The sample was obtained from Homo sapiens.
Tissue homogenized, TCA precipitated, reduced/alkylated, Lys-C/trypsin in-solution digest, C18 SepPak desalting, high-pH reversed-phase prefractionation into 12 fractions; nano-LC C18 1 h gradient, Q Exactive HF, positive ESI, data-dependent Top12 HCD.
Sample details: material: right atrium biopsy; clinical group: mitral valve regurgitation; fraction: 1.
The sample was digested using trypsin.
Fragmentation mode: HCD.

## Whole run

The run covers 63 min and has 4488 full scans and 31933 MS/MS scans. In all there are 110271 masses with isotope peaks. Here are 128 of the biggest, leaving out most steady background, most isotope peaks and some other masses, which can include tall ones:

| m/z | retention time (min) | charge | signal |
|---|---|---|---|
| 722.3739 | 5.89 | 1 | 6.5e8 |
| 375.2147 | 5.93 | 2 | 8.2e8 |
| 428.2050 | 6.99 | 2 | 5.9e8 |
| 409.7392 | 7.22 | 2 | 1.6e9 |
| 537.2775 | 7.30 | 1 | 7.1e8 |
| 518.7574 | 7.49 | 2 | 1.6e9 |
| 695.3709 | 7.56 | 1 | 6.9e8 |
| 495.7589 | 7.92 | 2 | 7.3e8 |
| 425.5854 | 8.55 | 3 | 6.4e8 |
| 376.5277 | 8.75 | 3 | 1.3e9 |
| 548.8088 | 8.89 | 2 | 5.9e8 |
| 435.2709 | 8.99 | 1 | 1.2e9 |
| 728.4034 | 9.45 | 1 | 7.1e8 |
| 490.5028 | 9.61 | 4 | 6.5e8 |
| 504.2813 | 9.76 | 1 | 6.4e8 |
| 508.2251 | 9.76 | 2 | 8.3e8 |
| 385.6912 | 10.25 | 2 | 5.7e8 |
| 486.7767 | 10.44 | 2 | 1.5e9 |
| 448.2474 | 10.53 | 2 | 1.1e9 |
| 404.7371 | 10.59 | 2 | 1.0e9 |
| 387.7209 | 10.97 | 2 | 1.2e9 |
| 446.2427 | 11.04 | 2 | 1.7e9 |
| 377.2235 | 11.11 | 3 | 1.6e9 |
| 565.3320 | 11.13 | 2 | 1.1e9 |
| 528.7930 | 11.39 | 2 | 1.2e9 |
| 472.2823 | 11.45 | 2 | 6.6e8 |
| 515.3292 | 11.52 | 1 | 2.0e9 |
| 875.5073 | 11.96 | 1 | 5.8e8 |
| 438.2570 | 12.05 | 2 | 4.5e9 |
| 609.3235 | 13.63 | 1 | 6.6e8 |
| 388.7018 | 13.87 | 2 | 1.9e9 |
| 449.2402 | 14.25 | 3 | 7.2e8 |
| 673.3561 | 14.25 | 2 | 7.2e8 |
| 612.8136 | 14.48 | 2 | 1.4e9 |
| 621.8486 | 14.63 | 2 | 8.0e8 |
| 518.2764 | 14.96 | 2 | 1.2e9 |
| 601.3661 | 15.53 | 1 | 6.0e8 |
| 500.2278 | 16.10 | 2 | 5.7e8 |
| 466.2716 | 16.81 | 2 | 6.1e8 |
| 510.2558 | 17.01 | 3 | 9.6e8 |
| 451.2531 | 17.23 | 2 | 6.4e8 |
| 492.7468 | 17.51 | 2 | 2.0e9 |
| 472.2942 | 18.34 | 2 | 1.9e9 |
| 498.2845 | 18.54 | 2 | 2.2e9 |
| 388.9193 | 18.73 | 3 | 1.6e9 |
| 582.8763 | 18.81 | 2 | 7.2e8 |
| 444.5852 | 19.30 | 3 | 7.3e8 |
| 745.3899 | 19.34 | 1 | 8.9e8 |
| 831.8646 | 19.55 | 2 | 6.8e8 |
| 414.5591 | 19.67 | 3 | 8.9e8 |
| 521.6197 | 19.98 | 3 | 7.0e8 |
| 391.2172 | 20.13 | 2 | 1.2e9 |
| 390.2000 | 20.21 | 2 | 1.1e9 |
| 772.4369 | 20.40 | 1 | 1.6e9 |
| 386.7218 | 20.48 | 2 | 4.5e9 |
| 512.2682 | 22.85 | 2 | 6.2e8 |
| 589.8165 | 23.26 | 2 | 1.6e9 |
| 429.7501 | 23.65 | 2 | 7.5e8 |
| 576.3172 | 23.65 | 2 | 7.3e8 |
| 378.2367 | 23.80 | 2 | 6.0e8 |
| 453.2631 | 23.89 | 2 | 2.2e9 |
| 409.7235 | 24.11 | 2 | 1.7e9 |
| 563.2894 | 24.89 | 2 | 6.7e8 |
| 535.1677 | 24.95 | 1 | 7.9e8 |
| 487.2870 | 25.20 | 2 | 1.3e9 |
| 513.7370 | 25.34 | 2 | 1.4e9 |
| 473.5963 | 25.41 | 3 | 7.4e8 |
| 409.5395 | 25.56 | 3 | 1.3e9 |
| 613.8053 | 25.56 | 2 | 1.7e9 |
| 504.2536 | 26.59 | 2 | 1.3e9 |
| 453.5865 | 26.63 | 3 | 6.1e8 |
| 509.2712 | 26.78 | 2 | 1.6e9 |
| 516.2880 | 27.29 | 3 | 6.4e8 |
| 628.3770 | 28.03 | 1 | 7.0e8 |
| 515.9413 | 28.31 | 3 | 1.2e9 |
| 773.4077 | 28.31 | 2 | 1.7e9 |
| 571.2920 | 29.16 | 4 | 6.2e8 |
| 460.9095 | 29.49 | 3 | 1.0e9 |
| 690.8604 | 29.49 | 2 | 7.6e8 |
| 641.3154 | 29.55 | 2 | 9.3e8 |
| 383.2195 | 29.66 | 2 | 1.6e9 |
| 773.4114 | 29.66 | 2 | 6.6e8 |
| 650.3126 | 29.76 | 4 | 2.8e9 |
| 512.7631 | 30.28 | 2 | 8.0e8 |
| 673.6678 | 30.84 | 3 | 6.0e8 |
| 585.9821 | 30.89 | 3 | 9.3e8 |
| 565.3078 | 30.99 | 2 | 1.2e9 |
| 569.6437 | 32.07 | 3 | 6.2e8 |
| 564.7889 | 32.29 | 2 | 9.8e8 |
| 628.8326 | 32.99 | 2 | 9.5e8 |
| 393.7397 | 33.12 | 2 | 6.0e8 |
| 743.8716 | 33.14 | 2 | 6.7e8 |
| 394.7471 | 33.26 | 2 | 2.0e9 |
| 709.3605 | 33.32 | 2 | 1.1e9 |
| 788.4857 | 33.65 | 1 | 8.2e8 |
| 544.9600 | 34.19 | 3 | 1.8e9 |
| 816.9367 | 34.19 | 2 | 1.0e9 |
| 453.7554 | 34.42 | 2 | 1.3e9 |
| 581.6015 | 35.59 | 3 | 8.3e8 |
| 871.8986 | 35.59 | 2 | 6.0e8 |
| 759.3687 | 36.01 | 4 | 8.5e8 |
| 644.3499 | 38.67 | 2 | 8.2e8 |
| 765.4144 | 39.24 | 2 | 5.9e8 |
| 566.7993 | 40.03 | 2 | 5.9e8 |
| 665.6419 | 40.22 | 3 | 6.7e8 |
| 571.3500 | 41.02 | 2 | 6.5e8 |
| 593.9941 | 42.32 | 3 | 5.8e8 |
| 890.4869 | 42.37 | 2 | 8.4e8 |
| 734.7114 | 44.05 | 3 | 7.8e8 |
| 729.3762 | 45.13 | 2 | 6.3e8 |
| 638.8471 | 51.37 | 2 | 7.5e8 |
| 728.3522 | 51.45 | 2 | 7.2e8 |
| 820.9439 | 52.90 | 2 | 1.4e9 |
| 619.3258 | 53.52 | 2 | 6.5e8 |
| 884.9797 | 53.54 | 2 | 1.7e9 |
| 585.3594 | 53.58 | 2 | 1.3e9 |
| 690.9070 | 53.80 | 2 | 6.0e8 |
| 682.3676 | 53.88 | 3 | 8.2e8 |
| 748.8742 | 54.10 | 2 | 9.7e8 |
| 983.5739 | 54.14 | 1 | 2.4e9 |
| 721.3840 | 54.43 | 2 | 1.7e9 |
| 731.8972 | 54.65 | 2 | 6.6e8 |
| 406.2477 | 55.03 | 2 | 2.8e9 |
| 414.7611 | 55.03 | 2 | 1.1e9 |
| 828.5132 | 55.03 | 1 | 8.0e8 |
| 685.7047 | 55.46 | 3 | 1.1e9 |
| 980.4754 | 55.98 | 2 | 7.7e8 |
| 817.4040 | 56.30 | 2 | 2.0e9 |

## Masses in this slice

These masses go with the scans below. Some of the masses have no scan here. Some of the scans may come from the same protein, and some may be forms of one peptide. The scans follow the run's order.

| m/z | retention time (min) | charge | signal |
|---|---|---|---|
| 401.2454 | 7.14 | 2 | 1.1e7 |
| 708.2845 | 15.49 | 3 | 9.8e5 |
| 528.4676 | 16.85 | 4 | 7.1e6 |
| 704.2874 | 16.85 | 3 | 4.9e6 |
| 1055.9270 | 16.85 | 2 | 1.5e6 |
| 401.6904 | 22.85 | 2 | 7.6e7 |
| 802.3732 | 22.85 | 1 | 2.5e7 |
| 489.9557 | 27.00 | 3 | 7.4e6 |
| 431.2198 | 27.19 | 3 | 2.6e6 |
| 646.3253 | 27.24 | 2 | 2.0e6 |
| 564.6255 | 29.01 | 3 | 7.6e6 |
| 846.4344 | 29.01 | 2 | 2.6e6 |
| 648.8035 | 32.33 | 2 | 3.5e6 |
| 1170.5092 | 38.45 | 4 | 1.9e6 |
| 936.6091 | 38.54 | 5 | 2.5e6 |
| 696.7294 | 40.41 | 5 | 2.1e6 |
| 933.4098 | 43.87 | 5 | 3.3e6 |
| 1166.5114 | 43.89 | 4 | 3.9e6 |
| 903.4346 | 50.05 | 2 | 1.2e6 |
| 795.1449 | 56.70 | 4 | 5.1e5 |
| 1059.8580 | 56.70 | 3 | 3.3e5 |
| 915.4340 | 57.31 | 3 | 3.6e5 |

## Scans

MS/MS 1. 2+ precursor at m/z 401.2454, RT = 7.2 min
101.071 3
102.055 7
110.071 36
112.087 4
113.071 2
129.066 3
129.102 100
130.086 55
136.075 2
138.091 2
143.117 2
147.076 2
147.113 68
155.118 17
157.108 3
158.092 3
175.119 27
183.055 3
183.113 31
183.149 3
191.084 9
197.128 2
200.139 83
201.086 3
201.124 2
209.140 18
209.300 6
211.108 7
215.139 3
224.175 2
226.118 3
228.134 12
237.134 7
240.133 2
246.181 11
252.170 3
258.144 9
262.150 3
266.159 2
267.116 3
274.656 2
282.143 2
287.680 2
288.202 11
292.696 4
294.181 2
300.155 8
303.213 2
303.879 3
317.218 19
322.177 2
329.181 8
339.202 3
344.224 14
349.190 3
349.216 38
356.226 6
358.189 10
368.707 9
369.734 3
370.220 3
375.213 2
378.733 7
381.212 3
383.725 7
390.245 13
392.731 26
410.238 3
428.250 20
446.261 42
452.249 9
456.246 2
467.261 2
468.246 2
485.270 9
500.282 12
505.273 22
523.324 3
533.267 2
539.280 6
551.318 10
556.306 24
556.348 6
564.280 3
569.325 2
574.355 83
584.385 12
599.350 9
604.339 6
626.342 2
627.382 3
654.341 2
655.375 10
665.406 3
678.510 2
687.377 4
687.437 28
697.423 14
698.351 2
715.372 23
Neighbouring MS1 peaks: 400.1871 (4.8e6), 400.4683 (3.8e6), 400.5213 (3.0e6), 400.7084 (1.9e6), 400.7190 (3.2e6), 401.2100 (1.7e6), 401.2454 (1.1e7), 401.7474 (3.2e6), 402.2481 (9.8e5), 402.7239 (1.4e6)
Candidate: NLKEAVK
Confidence: 0.99
From: Pyridoxal-dependent decarboxylase domain-containing protein 1 (PDXDC1, Q6P996) (or a close relative)
Ions assigned:
  147.113 y(1)
  246.181 y(2)
  317.218 y(3)
  446.261 y(4)
  574.355 y(5)
  287.680 y(5)++
  687.437 y(6)
  344.224 y(6)++
  228.134 b(2)
  356.226 b(3)
  485.270 b(4)
  556.306 b(5)
  655.375 b(6)
  129.102 y(1)-H2O
  130.086 y(1)-NH3
  428.250 y(4)-H2O
  556.348 y(5)-H2O
  211.108 b(2)-NH3
  339.202 b(3)-NH3
  467.261 b(4)-H2O
  468.246 b(4)-NH3
  539.280 b(5)-NH3
  200.139 a(2)
  627.382 a(6)
  392.731 precursor-NH3++
  201.086 int(EA)
  240.133 int(KE-H2O)
  258.144 int(KE)
  282.143 int(EAV-H2O)
  300.155 int(EAV)
  329.181 int(KEA)
  102.055 imm(E)

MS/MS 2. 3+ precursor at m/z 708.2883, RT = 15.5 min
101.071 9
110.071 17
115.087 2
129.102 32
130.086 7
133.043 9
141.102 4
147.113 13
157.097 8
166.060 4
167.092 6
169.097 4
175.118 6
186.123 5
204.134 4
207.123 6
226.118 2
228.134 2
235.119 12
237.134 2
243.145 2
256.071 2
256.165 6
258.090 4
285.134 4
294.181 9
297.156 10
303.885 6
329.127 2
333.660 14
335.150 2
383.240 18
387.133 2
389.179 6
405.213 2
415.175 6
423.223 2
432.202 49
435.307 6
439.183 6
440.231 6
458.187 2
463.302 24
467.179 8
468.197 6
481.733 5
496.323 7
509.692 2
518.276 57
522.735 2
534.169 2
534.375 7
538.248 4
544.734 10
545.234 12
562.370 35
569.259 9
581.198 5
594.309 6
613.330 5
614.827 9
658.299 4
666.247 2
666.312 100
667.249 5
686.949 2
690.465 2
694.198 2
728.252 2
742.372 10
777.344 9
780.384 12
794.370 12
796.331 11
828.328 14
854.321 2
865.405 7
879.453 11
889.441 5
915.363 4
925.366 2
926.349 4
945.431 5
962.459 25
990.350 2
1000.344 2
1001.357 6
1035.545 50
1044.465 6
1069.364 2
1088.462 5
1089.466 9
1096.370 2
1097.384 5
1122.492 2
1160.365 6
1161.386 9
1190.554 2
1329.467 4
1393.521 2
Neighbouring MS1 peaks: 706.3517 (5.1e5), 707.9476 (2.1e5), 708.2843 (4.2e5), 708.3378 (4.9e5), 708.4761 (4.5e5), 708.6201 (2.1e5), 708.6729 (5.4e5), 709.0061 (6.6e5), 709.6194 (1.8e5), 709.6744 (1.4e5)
Candidate: AW[Oxidation]GHPC[Carbamidomethyl]EM[Oxidation]C[Carbamidomethyl]PAQPHPC[Carbamidomethyl]R
Confidence: 0.70
From: Fibrillin-1 (FBN1, P35555), if the peptide is right
Ions assigned:
  175.118 y(1)
  335.150 y(2)
  432.202 y(3)
  569.259 y(4)
  285.134 y(4)++
  666.312 y(5)
  333.660 y(5)++
  794.370 y(6)
  865.405 y(7)
  962.459 y(8)
  481.733 y(8)++
  1122.492 y(9)
  828.328 y(13)++
  925.366 y(15)++
  468.197 b(4)
  854.321 b(7)
  1001.357 b(8)
  1161.386 b(9)
  581.198 b(9)++
  1329.467 b(11)
  415.175 y(3)-NH3
  777.344 y(6)-NH3
  389.179 y(6)-NH3++
  945.431 y(8)-NH3
  796.331 y(13)-CH4SO++
  1097.384 b(9)-CH4SO
  686.949 precursor-CH4SO+++
  297.156 int(PAQ)
  329.127 int(C[Carbamidomethyl]PA)
  387.133 int(PC[Carbamidomethyl]E)
  534.169 int(PC[Carbamidomethyl]EM[Oxidation])
  694.198 int(PC[Carbamidomethyl]EM[Oxidation]C[Carbamidomethyl])
  101.071 imm(Q)
  110.071 imm(H)
  133.043 imm(C(cam))

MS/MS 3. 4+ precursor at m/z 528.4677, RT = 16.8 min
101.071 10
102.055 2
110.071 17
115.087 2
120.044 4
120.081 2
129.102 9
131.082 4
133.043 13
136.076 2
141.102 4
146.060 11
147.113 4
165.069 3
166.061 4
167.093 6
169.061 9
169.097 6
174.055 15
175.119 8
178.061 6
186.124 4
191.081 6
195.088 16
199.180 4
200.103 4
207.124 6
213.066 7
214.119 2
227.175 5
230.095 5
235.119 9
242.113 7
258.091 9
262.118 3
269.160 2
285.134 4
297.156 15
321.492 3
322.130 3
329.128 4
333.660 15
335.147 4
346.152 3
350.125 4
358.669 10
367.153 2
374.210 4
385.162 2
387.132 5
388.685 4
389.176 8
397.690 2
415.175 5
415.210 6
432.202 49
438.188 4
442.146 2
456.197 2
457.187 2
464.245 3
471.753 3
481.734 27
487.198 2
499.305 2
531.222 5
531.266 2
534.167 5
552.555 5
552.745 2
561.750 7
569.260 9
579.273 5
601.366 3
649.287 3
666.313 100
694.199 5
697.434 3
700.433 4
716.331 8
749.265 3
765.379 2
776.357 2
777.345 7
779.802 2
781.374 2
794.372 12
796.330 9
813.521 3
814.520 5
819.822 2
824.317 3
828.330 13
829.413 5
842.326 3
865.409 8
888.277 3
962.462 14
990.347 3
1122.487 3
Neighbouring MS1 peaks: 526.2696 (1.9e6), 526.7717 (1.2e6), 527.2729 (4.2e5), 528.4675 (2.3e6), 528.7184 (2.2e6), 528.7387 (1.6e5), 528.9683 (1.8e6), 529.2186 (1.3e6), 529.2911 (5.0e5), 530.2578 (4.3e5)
Candidate: AW[Trp->Kynurenin]GHPC[Carbamidomethyl]EM[Oxidation]C[Carbamidomethyl]PAQPHPC[Carbamidomethyl]R
Confidence: 0.85
From: Fibrillin-1 (FBN1, P35555)
Ions assigned:
  175.119 y(1)
  335.147 y(2)
  432.202 y(3)
  569.260 y(4)
  285.134 y(4)++
  666.313 y(5)
  333.660 y(5)++
  794.372 y(6)
  397.690 y(6)++
  865.409 y(7)
  962.462 y(8)
  481.734 y(8)++
  321.492 y(8)+++
  1122.487 y(9)
  561.750 y(9)++
  779.802 y(12)++
  828.330 y(13)++
  552.555 y(13)+++
  262.118 b(2)
  456.197 b(4)
  842.326 b(7)
  415.175 y(3)-NH3
  649.287 y(5)-NH3
  777.345 y(6)-NH3
  389.176 y(6)-NH3++
  796.330 y(13)-CH4SO++
  819.822 y(13)-NH3++
  438.188 b(4)-H2O
  824.317 b(7)-H2O
  141.102 int(PA-CO)
  167.093 int(GH-CO)
  169.097 int(PA)
  195.088 int(GH)
  200.103 int(AQ)
  207.124 int(HP-CO)
  230.095 int(PC[Carbamidomethyl]-CO)
  235.119 int(HP)
  258.091 int(PC[Carbamidomethyl])
  297.156 int(PAQ)
  329.128 int(C[Carbamidomethyl]PA)
  385.162 int(W[Trp->Kynurenin]GH)
  387.132 int(PC[Carbamidomethyl]E)
  457.187 int(C[Carbamidomethyl]PAQ)
  531.266 int(PAQPH)
  534.167 int(PC[Carbamidomethyl]EM[Oxidation])
  694.199 int(PC[Carbamidomethyl]EM[Oxidation]C[Carbamidomethyl])
  101.071 imm(Q)
  102.055 imm(E)
  110.071 imm(H)
  133.043 imm(C(cam))

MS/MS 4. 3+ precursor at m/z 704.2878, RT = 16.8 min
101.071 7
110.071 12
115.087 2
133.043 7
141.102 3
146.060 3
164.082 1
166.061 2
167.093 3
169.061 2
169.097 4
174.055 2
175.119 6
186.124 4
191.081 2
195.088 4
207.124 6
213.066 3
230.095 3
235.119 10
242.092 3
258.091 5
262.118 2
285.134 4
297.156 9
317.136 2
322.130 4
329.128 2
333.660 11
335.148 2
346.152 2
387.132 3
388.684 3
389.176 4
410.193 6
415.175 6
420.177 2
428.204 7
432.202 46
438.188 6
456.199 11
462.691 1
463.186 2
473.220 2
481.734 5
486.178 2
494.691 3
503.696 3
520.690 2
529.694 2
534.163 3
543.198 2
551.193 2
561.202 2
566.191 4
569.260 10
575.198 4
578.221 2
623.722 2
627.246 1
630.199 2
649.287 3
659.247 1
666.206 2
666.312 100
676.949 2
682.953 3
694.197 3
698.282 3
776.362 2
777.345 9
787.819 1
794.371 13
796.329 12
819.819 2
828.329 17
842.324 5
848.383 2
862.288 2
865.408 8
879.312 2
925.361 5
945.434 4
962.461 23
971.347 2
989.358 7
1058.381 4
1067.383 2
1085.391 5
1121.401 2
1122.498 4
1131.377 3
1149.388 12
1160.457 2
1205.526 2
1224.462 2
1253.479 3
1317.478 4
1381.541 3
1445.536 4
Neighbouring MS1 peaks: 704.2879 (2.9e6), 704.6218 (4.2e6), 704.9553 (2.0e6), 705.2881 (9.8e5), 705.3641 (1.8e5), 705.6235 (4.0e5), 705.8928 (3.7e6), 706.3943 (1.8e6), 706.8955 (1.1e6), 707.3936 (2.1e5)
Same neutral mass as scan 3, at another charge and at about the same time. The peaks in common include that scan's y(5), y(5)++, y(6), y(7), y(8), y(8)++, y(9) and y(13)++.
Candidate: AW[Trp->Kynurenin]GHPC[Carbamidomethyl]EM[Oxidation]C[Carbamidomethyl]PAQPHPC[Carbamidomethyl]R
Confidence: 0.85
From: Fibrillin-1 (FBN1, P35555)
Ions assigned:
  175.119 y(1)
  335.148 y(2)
  432.202 y(3)
  569.260 y(4)
  285.134 y(4)++
  666.312 y(5)
  333.660 y(5)++
  794.371 y(6)
  865.408 y(7)
  962.461 y(8)
  481.734 y(8)++
  1122.498 y(9)
  828.329 y(13)++
  925.361 y(15)++
  262.118 b(2)
  456.199 b(4)
  842.324 b(7)
  989.358 b(8)
  1149.388 b(9)
  575.198 b(9)++
  623.722 b(10)++
  1317.478 b(11)
  659.247 b(11)++
  1445.536 b(12)
  317.136 y(2)-H2O
  415.175 y(3)-NH3
  649.287 y(5)-NH3
  777.345 y(6)-NH3
  389.176 y(6)-NH3++
  848.383 y(7)-NH3
  945.434 y(8)-NH3
  473.220 y(8)-NH3++
  1205.526 y(10)-CH4SO
  1381.541 y(11)-NH3
  796.329 y(13)-CH4SO++
  819.819 y(13)-NH3++
  438.188 b(4)-H2O
  971.347 b(8)-H2O
  486.178 b(8)-H2O++
  1085.391 b(9)-CH4SO
  1131.377 b(9)-H2O
  566.191 b(9)-H2O++
  1253.479 b(11)-CH4SO
  428.204 a(4)
  1121.401 a(9)
  682.953 precursor-CH4SO+++
  698.282 precursor-H2O+++
  141.102 int(PA-CO)
  167.093 int(GH-CO)
  169.097 int(PA)
  195.088 int(GH)
  207.124 int(HP-CO)
  230.095 int(PC[Carbamidomethyl]-CO)
  235.119 int(HP)
  258.091 int(PC[Carbamidomethyl])
  297.156 int(PAQ)
  329.128 int(C[Carbamidomethyl]PA)
  387.132 int(PC[Carbamidomethyl]E)
  694.197 int(PC[Carbamidomethyl]EM[Oxidation]C[Carbamidomethyl])
  101.071 imm(Q)
  110.071 imm(H)
  133.043 imm(C(cam))

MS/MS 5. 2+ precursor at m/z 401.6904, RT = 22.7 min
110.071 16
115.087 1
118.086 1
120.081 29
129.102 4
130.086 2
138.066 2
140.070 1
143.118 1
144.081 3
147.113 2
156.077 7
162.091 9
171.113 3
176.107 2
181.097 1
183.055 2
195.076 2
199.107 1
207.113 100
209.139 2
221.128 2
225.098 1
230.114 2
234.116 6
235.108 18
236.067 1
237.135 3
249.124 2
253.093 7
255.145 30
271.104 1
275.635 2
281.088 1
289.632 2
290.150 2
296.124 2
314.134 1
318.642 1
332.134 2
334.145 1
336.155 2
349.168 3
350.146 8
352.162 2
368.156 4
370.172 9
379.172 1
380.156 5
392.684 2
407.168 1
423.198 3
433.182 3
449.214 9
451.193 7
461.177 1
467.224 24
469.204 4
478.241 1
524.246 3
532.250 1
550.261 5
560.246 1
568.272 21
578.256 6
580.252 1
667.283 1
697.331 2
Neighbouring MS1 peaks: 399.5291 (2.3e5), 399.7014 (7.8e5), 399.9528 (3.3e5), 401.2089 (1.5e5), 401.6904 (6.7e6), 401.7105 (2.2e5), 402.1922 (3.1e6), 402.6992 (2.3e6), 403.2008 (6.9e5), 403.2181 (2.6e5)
Candidate: SFTPDHV
Confidence: 0.95
From: Caveolae-associated protein 1 (CAVIN1, Q6NZI2)
Ions assigned:
  118.086 y(1)
  255.145 y(2)
  370.172 y(3)
  467.224 y(4)
  234.116 y(4)++
  568.272 y(5)
  235.108 b(2)
  336.155 b(3)
  237.135 y(2)-H2O
  352.162 y(3)-H2O
  449.214 y(4)-H2O
  550.261 y(5)-H2O
  275.635 y(5)-H2O++
  697.331 y(6)-H2O
  349.168 y(6)-H2O++
  667.283 b(6)-H2O
  334.145 b(6)-H2O++
  207.113 a(2)
  392.684 precursor-H2O++
  171.113 int(TP-CO)
  181.097 int(TP-H2O)
  199.107 int(TP)
  221.128 int(FT-CO)
  225.098 int(DH-CO)
  249.124 int(FT)
  253.093 int(DH)
  296.124 int(TPD-H2O)
  314.134 int(TPD)
  350.146 int(PDH)
  451.193 int(TPDH)
  110.071 imm(H)
  120.081 imm(F)

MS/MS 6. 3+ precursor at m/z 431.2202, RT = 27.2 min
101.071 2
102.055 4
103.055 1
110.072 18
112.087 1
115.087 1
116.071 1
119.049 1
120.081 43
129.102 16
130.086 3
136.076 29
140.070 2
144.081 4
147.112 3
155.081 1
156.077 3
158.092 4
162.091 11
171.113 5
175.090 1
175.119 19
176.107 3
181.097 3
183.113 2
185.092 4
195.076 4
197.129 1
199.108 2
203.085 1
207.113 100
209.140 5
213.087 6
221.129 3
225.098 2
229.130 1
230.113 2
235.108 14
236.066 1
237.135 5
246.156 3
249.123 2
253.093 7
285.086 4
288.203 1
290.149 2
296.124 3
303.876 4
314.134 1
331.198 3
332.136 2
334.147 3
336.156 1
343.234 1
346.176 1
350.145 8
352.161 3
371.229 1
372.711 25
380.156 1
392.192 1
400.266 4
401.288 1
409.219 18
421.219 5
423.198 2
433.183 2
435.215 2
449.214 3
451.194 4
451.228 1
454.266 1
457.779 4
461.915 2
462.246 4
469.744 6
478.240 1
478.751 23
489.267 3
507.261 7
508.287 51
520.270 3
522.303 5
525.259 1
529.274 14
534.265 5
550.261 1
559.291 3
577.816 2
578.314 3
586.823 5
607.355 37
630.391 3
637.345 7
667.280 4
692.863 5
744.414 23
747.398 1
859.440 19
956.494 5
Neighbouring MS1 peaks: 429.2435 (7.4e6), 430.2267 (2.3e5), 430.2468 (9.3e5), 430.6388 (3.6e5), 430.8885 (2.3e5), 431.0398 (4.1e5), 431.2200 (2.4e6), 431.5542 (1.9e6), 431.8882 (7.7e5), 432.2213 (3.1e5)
Relative to scan 5, this peptide measures about 489.27 Da heavier. The peaks in common include scan 5's b(2) and b(3). Moved by the same mass, divided by the ion's charge: that scan's y(1) to 607.355 (y(5) here), y(2) to 744.414 (y(6) here), y(3) to 859.440 (y(7) here), y(4) to 956.494 (y(8) here), y(4)++ to 478.751 (y(8)++ here).
Candidate: SFTPDHVVYAR
Confidence: 0.99
From: Caveolae-associated protein 1 (CAVIN1, Q6NZI2)
Ions assigned:
  175.119 y(1)
  246.156 y(2)
  409.219 y(3)
  508.287 y(4)
  607.355 y(5)
  744.414 y(6)
  372.711 y(6)++
  859.440 y(7)
  956.494 y(8)
  478.751 y(8)++
  529.274 y(9)++
  235.108 b(2)
  336.156 b(3)
  158.092 y(1)-NH3
  229.130 y(2)-NH3
  392.192 y(3)-NH3
  421.219 y(7)-H2O++
  469.744 y(8)-H2O++
  520.270 y(9)-H2O++
  667.280 b(6)-H2O
  334.147 b(6)-H2O++
  550.261 b(10)-H2O++
  207.113 a(2)
  171.113 int(TP-CO)
  181.097 int(TP-H2O)
  185.092 int(PD-CO)
  199.108 int(TP)
  209.140 int(HV-CO)
  213.087 int(PD)
  221.129 int(FT-CO)
  225.098 int(DH-CO)
  237.135 int(HV)
  249.123 int(FT)
  253.093 int(DH)
  296.124 int(TPD-H2O)
  314.134 int(TPD)
  346.176 int(FTP)
  350.145 int(PDH)
  352.161 int(DHV)
  449.214 int(PDHV)
  451.194 int(TPDH)
  451.228 int(DHVV)
  110.072 imm(H)
  112.087 imm(R-NH3)
  120.081 imm(F)
  136.076 imm(Y)

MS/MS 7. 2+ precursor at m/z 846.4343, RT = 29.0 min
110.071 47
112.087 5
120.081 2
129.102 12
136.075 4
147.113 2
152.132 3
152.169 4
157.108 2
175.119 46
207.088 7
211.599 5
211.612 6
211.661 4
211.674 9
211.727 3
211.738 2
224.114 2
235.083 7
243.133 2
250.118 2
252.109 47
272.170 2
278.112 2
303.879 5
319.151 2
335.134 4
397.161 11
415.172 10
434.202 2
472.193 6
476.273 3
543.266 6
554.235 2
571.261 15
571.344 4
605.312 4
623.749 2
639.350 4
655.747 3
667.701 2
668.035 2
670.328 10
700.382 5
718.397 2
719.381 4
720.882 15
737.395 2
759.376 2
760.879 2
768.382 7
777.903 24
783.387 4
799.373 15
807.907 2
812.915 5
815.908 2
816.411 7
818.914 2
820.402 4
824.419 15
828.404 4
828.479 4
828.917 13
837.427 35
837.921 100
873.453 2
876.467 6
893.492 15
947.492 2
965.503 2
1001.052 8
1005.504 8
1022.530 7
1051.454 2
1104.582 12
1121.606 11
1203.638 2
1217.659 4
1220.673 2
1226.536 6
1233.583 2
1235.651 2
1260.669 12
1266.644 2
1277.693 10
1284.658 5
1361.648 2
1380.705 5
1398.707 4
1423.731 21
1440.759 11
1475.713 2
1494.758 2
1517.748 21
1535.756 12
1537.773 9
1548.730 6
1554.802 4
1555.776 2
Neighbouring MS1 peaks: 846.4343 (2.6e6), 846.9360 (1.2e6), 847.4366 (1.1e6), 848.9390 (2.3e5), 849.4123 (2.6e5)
Candidate: HNYGVVESFTVQRR
Confidence: 0.99
From: HLA class II histocompatibility antigen, DRB1 beta chain (HLA-DRB1, P01911)
Ions assigned:
  175.119 y(1)
  893.492 y(7)
  1022.530 y(8)
  1121.606 y(9)
  1220.673 y(10)
  1277.693 y(11)
  639.350 y(11)++
  1440.759 y(12)
  720.882 y(12)++
  1554.802 y(13)
  777.903 y(13)++
  252.109 b(2)
  415.172 b(3)
  472.193 b(4)
  571.261 b(5)
  670.328 b(6)
  799.373 b(7)
  1233.583 b(11)
  1361.648 b(12)
  1517.748 b(13)
  759.376 b(13)++
  157.108 y(1)-H2O
  876.467 y(7)-NH3
  1005.504 y(8)-NH3
  1104.582 y(9)-NH3
  1203.638 y(10)-NH3
  1260.669 y(11)-NH3
  1423.731 y(12)-NH3
  1537.773 y(13)-NH3
  235.083 b(2)-NH3
  397.161 b(3)-H2O
  554.235 b(5)-NH3
  224.114 a(2)
  543.266 a(5)
  837.427 precursor-H2O++
  837.921 precursor-NH3++
  250.118 int(NY-CO)
  278.112 int(NY)
  335.134 int(NYG)
  434.202 int(NYGV)
  110.071 imm(H)
  112.087 imm(R-NH3)
  120.081 imm(F)
  136.075 imm(Y)

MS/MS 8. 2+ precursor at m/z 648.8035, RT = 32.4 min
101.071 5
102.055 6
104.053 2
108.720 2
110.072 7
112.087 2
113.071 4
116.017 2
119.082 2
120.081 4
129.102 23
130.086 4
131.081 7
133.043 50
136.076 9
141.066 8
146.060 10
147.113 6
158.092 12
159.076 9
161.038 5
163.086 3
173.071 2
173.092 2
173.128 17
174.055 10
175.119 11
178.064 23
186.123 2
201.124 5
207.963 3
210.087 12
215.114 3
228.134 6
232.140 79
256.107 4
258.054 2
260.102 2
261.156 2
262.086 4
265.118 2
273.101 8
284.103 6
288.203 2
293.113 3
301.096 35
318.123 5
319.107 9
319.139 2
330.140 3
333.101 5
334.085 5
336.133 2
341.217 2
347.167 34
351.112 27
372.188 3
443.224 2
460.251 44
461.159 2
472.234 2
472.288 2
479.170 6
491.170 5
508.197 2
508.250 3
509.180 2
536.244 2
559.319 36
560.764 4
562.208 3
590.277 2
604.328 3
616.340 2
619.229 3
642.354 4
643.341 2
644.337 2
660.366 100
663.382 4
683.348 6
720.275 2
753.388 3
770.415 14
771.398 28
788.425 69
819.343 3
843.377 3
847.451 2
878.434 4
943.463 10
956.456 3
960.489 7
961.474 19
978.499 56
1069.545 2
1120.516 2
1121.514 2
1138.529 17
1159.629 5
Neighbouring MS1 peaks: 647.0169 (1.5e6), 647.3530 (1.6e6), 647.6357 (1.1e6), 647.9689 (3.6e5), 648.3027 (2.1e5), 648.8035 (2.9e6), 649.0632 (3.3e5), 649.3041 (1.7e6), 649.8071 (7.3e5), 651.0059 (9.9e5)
Candidate: GTC[Carbamidomethyl]W[Trp->Kynurenin]QTVIDGR
Confidence: 0.90
From: Fibrillin-1 (FBN1, P35555)
Ions assigned:
  175.119 y(1)
  232.140 y(2)
  347.167 y(3)
  460.251 y(4)
  559.319 y(5)
  660.366 y(6)
  788.425 y(7)
  978.499 y(8)
  1138.529 y(9)
  159.076 b(2)
  319.107 b(3)
  509.180 b(4)
  158.092 y(1)-NH3
  215.114 y(2)-NH3
  330.140 y(3)-NH3
  443.224 y(4)-NH3
  642.354 y(6)-H2O
  643.341 y(6)-NH3
  770.415 y(7)-H2O
  771.398 y(7)-NH3
  960.489 y(8)-H2O
  961.474 y(8)-NH3
  1120.516 y(9)-H2O
  560.764 y(9)-H2O++
  141.066 b(2)-H2O
  301.096 b(3)-H2O
  491.170 b(4)-H2O
  619.229 b(5)-H2O
  720.275 b(6)-H2O
  819.343 b(7)-H2O
  131.081 a(2)
  173.128 int(TV-CO)
  201.124 int(TV)
  262.086 int(TC[Carbamidomethyl])
  319.139 int(W[Trp->Kynurenin]Q)
  351.112 int(C[Carbamidomethyl]W[Trp->Kynurenin])
  479.170 int(C[Carbamidomethyl]W[Trp->Kynurenin]Q)
  101.071 imm(Q)
  112.087 imm(R-NH3)
  133.043 imm(C(cam))
  1121.514 y(9)-H2O M+1

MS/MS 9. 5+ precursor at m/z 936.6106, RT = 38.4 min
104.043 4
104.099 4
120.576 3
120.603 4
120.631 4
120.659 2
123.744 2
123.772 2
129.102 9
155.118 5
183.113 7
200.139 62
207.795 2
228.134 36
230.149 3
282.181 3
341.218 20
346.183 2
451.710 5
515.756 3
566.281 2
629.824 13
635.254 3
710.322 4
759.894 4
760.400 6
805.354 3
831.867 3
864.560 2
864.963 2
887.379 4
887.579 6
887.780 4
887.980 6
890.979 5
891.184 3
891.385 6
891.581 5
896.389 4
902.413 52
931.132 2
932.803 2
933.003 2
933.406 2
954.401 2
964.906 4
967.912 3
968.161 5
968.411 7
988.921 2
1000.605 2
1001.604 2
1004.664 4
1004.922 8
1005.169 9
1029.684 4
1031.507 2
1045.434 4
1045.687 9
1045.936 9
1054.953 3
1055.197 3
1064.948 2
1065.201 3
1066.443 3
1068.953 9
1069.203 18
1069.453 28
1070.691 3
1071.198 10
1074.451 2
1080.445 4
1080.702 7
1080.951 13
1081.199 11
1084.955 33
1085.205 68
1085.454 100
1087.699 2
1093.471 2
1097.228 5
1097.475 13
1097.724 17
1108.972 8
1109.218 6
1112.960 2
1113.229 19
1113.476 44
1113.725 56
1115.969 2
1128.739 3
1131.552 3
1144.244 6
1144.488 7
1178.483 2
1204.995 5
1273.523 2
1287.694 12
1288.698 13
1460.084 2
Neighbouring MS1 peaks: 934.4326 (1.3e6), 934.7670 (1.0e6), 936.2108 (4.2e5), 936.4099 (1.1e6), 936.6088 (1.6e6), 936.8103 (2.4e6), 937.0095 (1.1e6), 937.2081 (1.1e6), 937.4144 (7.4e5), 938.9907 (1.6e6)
Candidate: NLIGTYM[Oxidation]C[Carbamidomethyl]IC[Carbamidomethyl]GPGYQRRPDGEGC[Carbamidomethyl]VDENEC[Carbamidomethyl]QTKPGIC[Carbamidomethyl]ENGR as its M+2 isotope
Confidence: 0.60
Runners-up: NLIGTYMC[Carbamidomethyl]IC[Carbamidomethyl]GP[Oxidation]GYQRRPDGEGC[Carbamidomethyl]VDENEC[Carbamidomethyl]QTKPGIC[Carbamidomethyl]ENGR as its M+2 isotope (confidence 0.30)
From: Fibrillin-1 (FBN1, P35555)
Ions assigned for the leading candidate:
  346.183 y(3)
  635.254 y(5)
  805.354 y(7)
  902.413 y(8)
  451.710 y(8)++
  515.756 y(9)++
  1131.552 y(10)
  566.281 y(10)++
  710.322 y(12)++
  831.867 y(14)++
  896.389 y(15)++
  1204.995 y(21)++
  228.134 b(2)
  341.218 b(3)
  891.385 b(23)+++
  887.379 y(15)-H2O++
  1074.451 y(18)-H2O++
  200.139 a(2)
  932.803 precursor-NH3^5
  933.003 precursor-NH3^5 M+1

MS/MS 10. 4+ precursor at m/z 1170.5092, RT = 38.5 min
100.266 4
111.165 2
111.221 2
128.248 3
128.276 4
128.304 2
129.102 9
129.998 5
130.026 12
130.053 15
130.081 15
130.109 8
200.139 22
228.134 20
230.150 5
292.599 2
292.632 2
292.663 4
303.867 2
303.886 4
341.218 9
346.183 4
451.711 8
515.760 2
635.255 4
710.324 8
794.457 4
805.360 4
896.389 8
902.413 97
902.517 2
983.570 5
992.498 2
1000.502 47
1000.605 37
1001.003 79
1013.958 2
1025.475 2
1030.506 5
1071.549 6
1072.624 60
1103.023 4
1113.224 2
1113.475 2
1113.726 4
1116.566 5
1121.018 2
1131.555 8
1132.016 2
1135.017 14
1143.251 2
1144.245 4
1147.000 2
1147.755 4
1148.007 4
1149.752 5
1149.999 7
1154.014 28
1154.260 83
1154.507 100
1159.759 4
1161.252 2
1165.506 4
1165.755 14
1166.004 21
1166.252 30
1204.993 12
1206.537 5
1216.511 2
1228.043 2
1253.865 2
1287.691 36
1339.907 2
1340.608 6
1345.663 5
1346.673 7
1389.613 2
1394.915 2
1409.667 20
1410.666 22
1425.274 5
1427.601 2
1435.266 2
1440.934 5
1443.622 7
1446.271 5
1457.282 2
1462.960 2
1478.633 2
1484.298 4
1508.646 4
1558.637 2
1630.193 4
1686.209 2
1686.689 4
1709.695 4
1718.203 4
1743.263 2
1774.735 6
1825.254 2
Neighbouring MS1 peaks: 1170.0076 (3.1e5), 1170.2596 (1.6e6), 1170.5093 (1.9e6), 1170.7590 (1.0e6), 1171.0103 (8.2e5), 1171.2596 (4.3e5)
Candidate: NLIGTYM[Oxidation]C[Carbamidomethyl]IC[Carbamidomethyl]GPGYQRRPDGEGC[Carbamidomethyl]VDENEC[Carbamidomethyl]QTKPGIC[Carbamidomethyl]ENGR as its M+2 isotope
Confidence: 0.55
Runners-up: NLIGTYMC[Carbamidomethyl]IC[Carbamidomethyl]GP[Oxidation]GYQRRPDGEGC[Carbamidomethyl]VDENEC[Carbamidomethyl]QTKPGIC[Carbamidomethyl]ENGR as its M+2 isotope (confidence 0.30)
From: Fibrillin-1 (FBN1, P35555)
Ions assigned for the leading candidate:
  346.183 y(3)
  635.255 y(5)
  805.360 y(7)
  902.413 y(8)
  451.711 y(8)++
  1030.506 y(9)
  515.760 y(9)++
  1131.555 y(10)
  710.324 y(12)++
  896.389 y(15)++
  1204.993 y(21)++
  1446.271 y(37)+++
  1113.224 y(38)++++
  228.134 b(2)
  341.218 b(3)
  1135.017 b(19)++
  1228.043 b(21)++
  1443.622 b(25)++
  1709.695 b(29)++
  1216.511 b(31)+++
  1774.735 y(15)-NH3
  200.139 a(2)
  1165.506 precursor-H2O++++
  1165.755 precursor-NH3++++
  1113.475 y(38)++++ M+1
  1113.726 y(38)++++ M+2
  1166.004 precursor-NH3++++ M+1
  1166.252 precursor-NH3++++ M+2

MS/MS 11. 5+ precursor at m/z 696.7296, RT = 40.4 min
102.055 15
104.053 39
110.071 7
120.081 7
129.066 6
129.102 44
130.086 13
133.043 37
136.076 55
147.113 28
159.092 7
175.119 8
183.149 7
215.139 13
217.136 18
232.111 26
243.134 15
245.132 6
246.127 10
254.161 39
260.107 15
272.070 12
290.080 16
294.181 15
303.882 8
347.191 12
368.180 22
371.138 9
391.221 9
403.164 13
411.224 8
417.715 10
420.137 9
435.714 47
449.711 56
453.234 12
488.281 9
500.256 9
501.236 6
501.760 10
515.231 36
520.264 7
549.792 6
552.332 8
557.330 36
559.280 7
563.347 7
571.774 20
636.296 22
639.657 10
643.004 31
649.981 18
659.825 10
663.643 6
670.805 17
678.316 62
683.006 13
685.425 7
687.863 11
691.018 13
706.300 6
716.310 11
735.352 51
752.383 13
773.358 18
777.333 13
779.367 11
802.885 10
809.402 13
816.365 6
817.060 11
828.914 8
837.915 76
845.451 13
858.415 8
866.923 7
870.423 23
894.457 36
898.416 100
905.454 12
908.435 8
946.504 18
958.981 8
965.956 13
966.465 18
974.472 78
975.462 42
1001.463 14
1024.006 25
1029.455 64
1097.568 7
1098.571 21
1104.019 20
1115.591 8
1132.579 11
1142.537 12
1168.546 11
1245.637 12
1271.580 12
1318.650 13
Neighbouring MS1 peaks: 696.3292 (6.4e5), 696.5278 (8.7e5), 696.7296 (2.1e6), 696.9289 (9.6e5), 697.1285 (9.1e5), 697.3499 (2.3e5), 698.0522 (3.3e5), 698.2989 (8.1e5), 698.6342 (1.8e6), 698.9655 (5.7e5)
Candidate: not identified

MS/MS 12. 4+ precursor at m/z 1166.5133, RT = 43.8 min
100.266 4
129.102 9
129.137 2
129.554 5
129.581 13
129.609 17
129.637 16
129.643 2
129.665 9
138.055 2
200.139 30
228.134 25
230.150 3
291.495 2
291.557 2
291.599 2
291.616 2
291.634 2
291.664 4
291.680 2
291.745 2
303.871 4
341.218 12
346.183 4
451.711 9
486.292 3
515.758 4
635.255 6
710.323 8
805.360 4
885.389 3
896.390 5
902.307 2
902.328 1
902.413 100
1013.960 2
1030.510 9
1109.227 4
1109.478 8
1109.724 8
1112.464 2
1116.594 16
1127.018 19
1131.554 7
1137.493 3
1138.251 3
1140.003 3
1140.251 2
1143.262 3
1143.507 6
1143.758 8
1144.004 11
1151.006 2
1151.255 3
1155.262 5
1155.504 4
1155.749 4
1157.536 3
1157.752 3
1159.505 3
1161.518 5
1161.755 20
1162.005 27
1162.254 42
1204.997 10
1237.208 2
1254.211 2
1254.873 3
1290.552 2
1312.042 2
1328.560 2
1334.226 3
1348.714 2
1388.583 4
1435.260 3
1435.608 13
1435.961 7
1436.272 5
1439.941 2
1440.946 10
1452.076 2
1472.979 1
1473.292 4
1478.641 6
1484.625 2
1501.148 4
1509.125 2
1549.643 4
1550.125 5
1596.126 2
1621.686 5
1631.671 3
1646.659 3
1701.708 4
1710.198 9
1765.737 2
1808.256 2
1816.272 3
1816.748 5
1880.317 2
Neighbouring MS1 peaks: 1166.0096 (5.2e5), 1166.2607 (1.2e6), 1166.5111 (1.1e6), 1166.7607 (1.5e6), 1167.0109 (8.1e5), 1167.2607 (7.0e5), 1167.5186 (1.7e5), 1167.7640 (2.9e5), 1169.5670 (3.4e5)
Candidate: NLIGTYMC[Carbamidomethyl]IC[Carbamidomethyl]GPGYQRRPDGEGC[Carbamidomethyl]VDENEC[Carbamidomethyl]QTKPGIC[Carbamidomethyl]ENGR as its M+2 isotope
Confidence: 0.90
From: Fibrillin-1 (FBN1, P35555)
Ions assigned:
  346.183 y(3)
  635.255 y(5)
  805.360 y(7)
  902.413 y(8)
  451.711 y(8)++
  1030.510 y(9)
  515.758 y(9)++
  1131.554 y(10)
  710.323 y(12)++
  896.390 y(15)++
  1204.997 y(21)++
  1440.946 y(37)+++
  1478.641 y(38)+++
  1109.227 y(38)++++
  1137.493 y(39)++++
  228.134 b(2)
  341.218 b(3)
  1127.018 b(19)++
  1621.686 b(28)++
  1701.708 b(29)++
  1765.737 b(30)++
  1816.272 b(31)++
  1880.317 b(32)++
  885.389 y(8)-NH3
  200.139 a(2)
  1161.518 precursor-H2O++++
  1161.755 precursor-NH3++++
  230.150 int(TK)
  1109.478 y(38)++++ M+1
  1109.724 y(38)++++ M+2
  1162.005 precursor-NH3++++ M+1
  1162.254 precursor-NH3++++ M+2

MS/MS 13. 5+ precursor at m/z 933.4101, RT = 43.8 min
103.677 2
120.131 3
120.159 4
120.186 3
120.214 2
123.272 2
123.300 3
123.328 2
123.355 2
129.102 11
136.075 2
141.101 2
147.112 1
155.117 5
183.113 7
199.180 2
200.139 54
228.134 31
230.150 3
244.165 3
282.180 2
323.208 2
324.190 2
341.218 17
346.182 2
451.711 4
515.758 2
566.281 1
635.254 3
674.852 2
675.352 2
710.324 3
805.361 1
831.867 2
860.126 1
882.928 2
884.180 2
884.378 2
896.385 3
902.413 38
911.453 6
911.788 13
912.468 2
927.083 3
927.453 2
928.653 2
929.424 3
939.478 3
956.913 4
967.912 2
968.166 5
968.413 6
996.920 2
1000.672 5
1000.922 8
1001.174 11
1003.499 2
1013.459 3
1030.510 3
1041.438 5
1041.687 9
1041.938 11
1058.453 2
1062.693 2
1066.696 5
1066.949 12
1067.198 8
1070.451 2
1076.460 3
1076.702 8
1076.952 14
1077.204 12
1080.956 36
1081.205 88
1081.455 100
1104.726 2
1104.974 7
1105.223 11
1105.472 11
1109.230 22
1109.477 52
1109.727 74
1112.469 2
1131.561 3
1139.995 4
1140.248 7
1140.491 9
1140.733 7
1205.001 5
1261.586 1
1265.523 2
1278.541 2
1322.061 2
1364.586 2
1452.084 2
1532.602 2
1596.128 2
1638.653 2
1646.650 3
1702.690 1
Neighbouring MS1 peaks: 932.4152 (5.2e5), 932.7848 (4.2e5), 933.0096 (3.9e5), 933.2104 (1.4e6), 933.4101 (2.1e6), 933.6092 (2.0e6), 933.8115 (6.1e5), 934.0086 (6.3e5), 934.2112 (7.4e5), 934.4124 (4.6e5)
Candidate: NLIGTYMC[Carbamidomethyl]IC[Carbamidomethyl]GPGYQRRPDGEGC[Carbamidomethyl]VDENEC[Carbamidomethyl]QTKPGIC[Carbamidomethyl]ENGR as its M+2 isotope
Confidence: 0.90
From: Fibrillin-1 (FBN1, P35555)
Ions assigned:
  346.182 y(3)
  635.254 y(5)
  805.361 y(7)
  902.413 y(8)
  451.711 y(8)++
  1030.510 y(9)
  515.758 y(9)++
  1131.561 y(10)
  566.281 y(10)++
  710.324 y(12)++
  831.867 y(14)++
  896.385 y(15)++
  1205.001 y(21)++
  228.134 b(2)
  341.218 b(3)
  1081.455 b(28)+++
  323.208 b(3)-H2O
  324.190 b(3)-NH3
  200.139 a(2)
  136.075 imm(Y)

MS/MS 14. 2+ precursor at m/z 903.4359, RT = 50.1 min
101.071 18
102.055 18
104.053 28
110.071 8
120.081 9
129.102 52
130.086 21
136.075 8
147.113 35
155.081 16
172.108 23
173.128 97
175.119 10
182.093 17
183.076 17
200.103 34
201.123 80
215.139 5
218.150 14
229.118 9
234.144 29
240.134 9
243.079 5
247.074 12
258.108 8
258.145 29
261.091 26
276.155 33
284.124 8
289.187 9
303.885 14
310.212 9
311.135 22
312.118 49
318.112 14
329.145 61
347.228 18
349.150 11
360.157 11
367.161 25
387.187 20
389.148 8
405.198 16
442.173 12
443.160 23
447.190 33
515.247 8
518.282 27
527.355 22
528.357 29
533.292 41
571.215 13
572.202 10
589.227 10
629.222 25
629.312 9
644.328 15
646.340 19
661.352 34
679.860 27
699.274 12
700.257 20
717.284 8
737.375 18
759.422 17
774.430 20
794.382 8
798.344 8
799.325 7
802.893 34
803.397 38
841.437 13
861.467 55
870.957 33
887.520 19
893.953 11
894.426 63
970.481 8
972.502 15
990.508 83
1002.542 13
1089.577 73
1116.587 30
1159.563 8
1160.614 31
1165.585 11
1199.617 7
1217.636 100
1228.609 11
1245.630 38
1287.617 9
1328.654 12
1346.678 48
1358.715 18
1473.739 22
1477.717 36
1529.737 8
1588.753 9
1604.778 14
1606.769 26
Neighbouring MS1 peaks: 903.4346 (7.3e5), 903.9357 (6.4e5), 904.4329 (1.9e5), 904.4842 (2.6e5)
Candidate: QAEMEGAVQ[Deamidated]SIQGELSK
Confidence: 0.99
From: Caveolae-associated protein 1 (CAVIN1, Q6NZI2)
Ions assigned:
  147.113 y(1)
  234.144 y(2)
  347.228 y(3)
  533.292 y(5)
  661.352 y(6)
  774.430 y(7)
  861.467 y(8)
  990.508 y(9)
  1089.577 y(10)
  1160.614 y(11)
  1217.636 y(12)
  1346.678 y(13)
  1477.717 y(14)
  1606.769 y(15)
  200.103 b(2)
  329.145 b(3)
  589.227 b(5)
  717.284 b(7)
  129.102 y(1)-H2O
  130.086 y(1)-NH3
  644.328 y(6)-NH3
  972.502 y(9)-H2O
  1199.617 y(12)-H2O
  1588.753 y(15)-H2O
  182.093 b(2)-H2O
  183.076 b(2)-NH3
  311.135 b(3)-H2O
  312.118 b(3)-NH3
  442.173 b(4)-H2O
  443.160 b(4)-NH3
  571.215 b(5)-H2O
  572.202 b(5)-NH3
  629.222 b(6)-NH3
  699.274 b(7)-H2O
  700.257 b(7)-NH3
  798.344 b(8)-H2O
  799.325 b(8)-NH3
  101.071 a(1)
  172.108 a(2)
  894.426 precursor-H2O++
  173.128 int(SI-CO)
  201.123 int(SI)
  229.118 int(VQ[Deamidated])
  243.079 int(EM-H2O)
  258.108 int(EGA)
  261.091 int(EM)
  318.112 int(MEG)
  387.187 int(AVQ[Deamidated]S)
  389.148 int(MEGA)
  102.055 imm(E)
  104.053 imm(M)

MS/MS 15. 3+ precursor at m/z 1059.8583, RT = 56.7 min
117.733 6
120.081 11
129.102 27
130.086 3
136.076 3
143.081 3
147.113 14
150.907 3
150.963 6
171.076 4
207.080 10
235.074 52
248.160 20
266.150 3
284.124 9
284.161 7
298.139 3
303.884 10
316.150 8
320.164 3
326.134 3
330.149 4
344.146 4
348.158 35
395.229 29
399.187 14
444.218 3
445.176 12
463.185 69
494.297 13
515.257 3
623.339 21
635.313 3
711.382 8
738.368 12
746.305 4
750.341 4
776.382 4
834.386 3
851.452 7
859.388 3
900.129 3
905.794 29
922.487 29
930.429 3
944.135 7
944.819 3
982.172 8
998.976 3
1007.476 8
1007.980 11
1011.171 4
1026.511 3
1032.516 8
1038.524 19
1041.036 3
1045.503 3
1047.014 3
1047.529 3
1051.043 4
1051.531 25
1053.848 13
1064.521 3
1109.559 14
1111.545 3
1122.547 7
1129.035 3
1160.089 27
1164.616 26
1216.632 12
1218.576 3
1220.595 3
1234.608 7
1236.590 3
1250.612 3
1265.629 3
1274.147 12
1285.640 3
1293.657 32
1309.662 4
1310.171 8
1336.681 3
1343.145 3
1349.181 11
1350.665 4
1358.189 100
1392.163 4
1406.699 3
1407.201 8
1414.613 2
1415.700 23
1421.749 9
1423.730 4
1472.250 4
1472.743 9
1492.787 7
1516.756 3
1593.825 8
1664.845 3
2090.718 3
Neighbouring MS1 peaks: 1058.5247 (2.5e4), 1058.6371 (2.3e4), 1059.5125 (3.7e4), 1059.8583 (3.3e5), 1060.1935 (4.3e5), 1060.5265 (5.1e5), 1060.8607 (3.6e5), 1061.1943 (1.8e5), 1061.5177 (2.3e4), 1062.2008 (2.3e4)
Candidate: M[Oxidation]SLDPADLTHDTTGLTAKELEALDEVFTK
Confidence: 0.99
From: Neudesin (NENF, Q9UMX5)
Ions assigned:
  147.113 y(1)
  248.160 y(2)
  395.229 y(3)
  494.297 y(4)
  623.339 y(5)
  738.368 y(6)
  851.452 y(7)
  922.487 y(8)
  1051.531 y(9)
  1164.616 y(10)
  1293.657 y(11)
  1421.749 y(12)
  711.382 y(12)++
  1492.787 y(13)
  1593.825 y(14)
  1041.036 y(19)++
  1109.559 y(20)++
  1160.089 y(21)++
  1216.632 y(22)++
  1274.147 y(23)++
  1309.662 y(24)++
  1358.189 y(25)++
  1415.700 y(26)++
  944.135 y(26)+++
  1472.250 y(27)++
  235.074 b(2)
  348.158 b(3)
  463.185 b(4)
  746.305 b(7)
  859.388 b(8)
  1414.613 b(13)
  1007.476 b(19)++
  1220.595 b(23)++
  1392.163 b(26)++
  129.102 y(1)-H2O
  130.086 y(1)-NH3
  1032.516 y(19)-NH3++
  1265.629 y(23)-NH3++
  1349.181 y(25)-H2O++
  1406.699 y(26)-H2O++
  1407.201 y(26)-NH3++
  171.076 b(2)-CH4SO
  284.161 b(3)-CH4SO
  330.149 b(3)-H2O
  399.187 b(4)-CH4SO
  445.176 b(4)-H2O
  834.386 b(16)-H2O++
  207.080 a(2)
  320.164 a(3)
  1038.524 precursor-CH4SO+++
  1053.848 precursor-H2O+++
  284.124 int(DPA)
  298.139 int(SLD-H2O)
  316.150 int(SLD)
  326.134 int(DEV-H2O)
  344.146 int(DEV)
  635.313 int(PADLTH)
  120.081 imm(F)
  1007.980 b(19)++ M+1
  1310.171 y(24)++ M+1
  1472.743 y(27)++ M+1

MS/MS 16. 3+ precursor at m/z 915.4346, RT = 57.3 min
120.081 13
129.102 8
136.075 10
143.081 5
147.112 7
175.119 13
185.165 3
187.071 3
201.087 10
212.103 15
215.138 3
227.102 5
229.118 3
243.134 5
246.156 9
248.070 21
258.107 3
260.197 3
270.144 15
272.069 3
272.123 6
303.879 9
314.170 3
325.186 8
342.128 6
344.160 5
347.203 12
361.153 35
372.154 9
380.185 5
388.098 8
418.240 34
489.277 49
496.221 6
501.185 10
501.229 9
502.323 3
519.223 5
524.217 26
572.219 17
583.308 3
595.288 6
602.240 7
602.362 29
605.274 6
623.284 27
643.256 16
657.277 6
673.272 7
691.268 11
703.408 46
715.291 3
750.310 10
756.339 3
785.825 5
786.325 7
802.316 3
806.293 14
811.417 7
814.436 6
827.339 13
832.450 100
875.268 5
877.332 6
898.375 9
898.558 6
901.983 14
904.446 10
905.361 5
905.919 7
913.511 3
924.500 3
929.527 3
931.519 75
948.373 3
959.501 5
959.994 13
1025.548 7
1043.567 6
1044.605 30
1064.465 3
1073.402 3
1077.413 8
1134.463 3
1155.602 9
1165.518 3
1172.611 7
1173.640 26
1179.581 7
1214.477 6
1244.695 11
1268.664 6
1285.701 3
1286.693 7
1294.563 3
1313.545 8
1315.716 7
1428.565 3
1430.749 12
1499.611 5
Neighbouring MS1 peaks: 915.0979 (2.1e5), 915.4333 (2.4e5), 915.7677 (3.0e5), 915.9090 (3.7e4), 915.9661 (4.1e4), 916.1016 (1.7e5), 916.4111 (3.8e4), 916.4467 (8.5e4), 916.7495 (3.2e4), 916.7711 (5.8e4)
Candidate: SC[Carbamidomethyl]LYVGM[Oxidation]ASDNVDAAELVETIAATAR as its M+1 isotope
Confidence: 0.99
From: Pyridoxal-dependent decarboxylase domain-containing protein 1 (PDXDC1, Q6P996)
Ions assigned:
  175.119 y(1)
  246.156 y(2)
  347.203 y(3)
  418.240 y(4)
  489.277 y(5)
  602.362 y(6)
  703.408 y(7)
  832.450 y(8)
  931.519 y(9)
  1044.605 y(10)
  1173.640 y(11)
  1244.695 y(12)
  1315.716 y(13)
  1430.749 y(14)
  248.070 b(2)
  361.153 b(3)
  524.217 b(4)
  623.284 b(5)
  827.339 b(7)
  898.375 b(8)
  1214.477 b(11)
  1313.545 b(12)
  1428.565 b(13)
  1499.611 b(14)
  814.436 y(8)-H2O
  913.511 y(9)-H2O
  605.274 b(5)-H2O
  496.221 a(4)
  595.288 a(5)
  143.081 int(AA)
  187.071 int(DA)
  201.087 int(AE)
  215.138 int(TI)
  229.118 int(VE)
  243.134 int(EL)
  258.107 int(DAA)
  272.123 int(AAE)
  314.170 int(AEL)
  136.075 imm(Y)

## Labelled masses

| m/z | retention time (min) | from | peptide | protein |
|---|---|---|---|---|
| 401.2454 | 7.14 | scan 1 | NLKEAVK | PDXDC1 (or a close relative) |
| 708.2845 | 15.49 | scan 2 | AW[Oxidation]GHPC[Carbamidomethyl]EM[Oxidation]C[Carbamidomethyl]PAQPHPC[Carbamidomethyl]R (uncertain) | FBN1, if the peptide is right |
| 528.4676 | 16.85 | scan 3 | AW[Trp->Kynurenin]GHPC[Carbamidomethyl]EM[Oxidation]C[Carbamidomethyl]PAQPHPC[Carbamidomethyl]R | FBN1 |
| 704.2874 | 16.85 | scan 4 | AW[Trp->Kynurenin]GHPC[Carbamidomethyl]EM[Oxidation]C[Carbamidomethyl]PAQPHPC[Carbamidomethyl]R | FBN1 |
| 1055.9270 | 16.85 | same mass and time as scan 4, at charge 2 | AW[Trp->Kynurenin]GHPC[Carbamidomethyl]EM[Oxidation]C[Carbamidomethyl]PAQPHPC[Carbamidomethyl]R | FBN1 |
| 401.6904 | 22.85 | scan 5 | SFTPDHV | CAVIN1 |
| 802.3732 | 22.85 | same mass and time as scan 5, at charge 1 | SFTPDHV | CAVIN1 |
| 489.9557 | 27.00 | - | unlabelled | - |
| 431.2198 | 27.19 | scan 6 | SFTPDHVVYAR | CAVIN1 |
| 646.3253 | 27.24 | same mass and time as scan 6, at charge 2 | SFTPDHVVYAR | CAVIN1 |
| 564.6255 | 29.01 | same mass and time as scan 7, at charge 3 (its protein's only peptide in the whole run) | HNYGVVESFTVQRR | HLA-DRB1 (rests on one peptide) |
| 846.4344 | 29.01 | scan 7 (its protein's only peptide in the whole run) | HNYGVVESFTVQRR | HLA-DRB1 (rests on one peptide) |
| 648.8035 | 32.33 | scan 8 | GTC[Carbamidomethyl]W[Trp->Kynurenin]QTVIDGR | FBN1 |
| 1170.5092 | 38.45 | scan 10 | NLIGTYM[Oxidation]C[Carbamidomethyl]IC[Carbamidomethyl]GPGYQRRPDGEGC[Carbamidomethyl]VDENEC[Carbamidomethyl]QTKPGIC[Carbamidomethyl]ENGR as its M+2 isotope (site uncertain) | FBN1 |
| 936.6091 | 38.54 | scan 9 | NLIGTYM[Oxidation]C[Carbamidomethyl]IC[Carbamidomethyl]GPGYQRRPDGEGC[Carbamidomethyl]VDENEC[Carbamidomethyl]QTKPGIC[Carbamidomethyl]ENGR as its M+2 isotope (site uncertain) | FBN1 |
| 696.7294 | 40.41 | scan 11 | unlabelled | - |
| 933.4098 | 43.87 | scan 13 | NLIGTYMC[Carbamidomethyl]IC[Carbamidomethyl]GPGYQRRPDGEGC[Carbamidomethyl]VDENEC[Carbamidomethyl]QTKPGIC[Carbamidomethyl]ENGR as its M+2 isotope | FBN1 |
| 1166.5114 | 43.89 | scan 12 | NLIGTYMC[Carbamidomethyl]IC[Carbamidomethyl]GPGYQRRPDGEGC[Carbamidomethyl]VDENEC[Carbamidomethyl]QTKPGIC[Carbamidomethyl]ENGR as its M+2 isotope | FBN1 |
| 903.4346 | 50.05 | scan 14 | QAEMEGAVQ[Deamidated]SIQGELSK | CAVIN1 |
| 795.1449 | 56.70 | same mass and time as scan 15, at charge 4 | M[Oxidation]SLDPADLTHDTTGLTAKELEALDEVFTK | NENF |
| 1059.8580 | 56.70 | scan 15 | M[Oxidation]SLDPADLTHDTTGLTAKELEALDEVFTK | NENF |
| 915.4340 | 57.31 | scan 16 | SC[Carbamidomethyl]LYVGM[Oxidation]ASDNVDAAELVETIAATAR as its M+1 isotope | PDXDC1 |

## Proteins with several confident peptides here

- Scans 1 and 16: 2 peptides of Pyridoxal-dependent decarboxylase domain-containing protein 1 (PDXDC1, Q6P996). These scans cover residues 19-25 and 572-597 of its 788 residues. 1 of the peptides could also come from a close relative.
- Scans 3, 4, 8, 9, 10, 12 and 13: 3 peptides of Fibrillin-1 (FBN1, P35555). These scans cover residues 216-232, 851-861 and 2267-2306 of its 2871 residues. Scan 2 may belong here too.
- Scans 5, 6 and 14: 3 peptides of Caveolae-associated protein 1 (CAVIN1, Q6NZI2). These scans cover residues 79-95 and 300-310 of its 390 residues.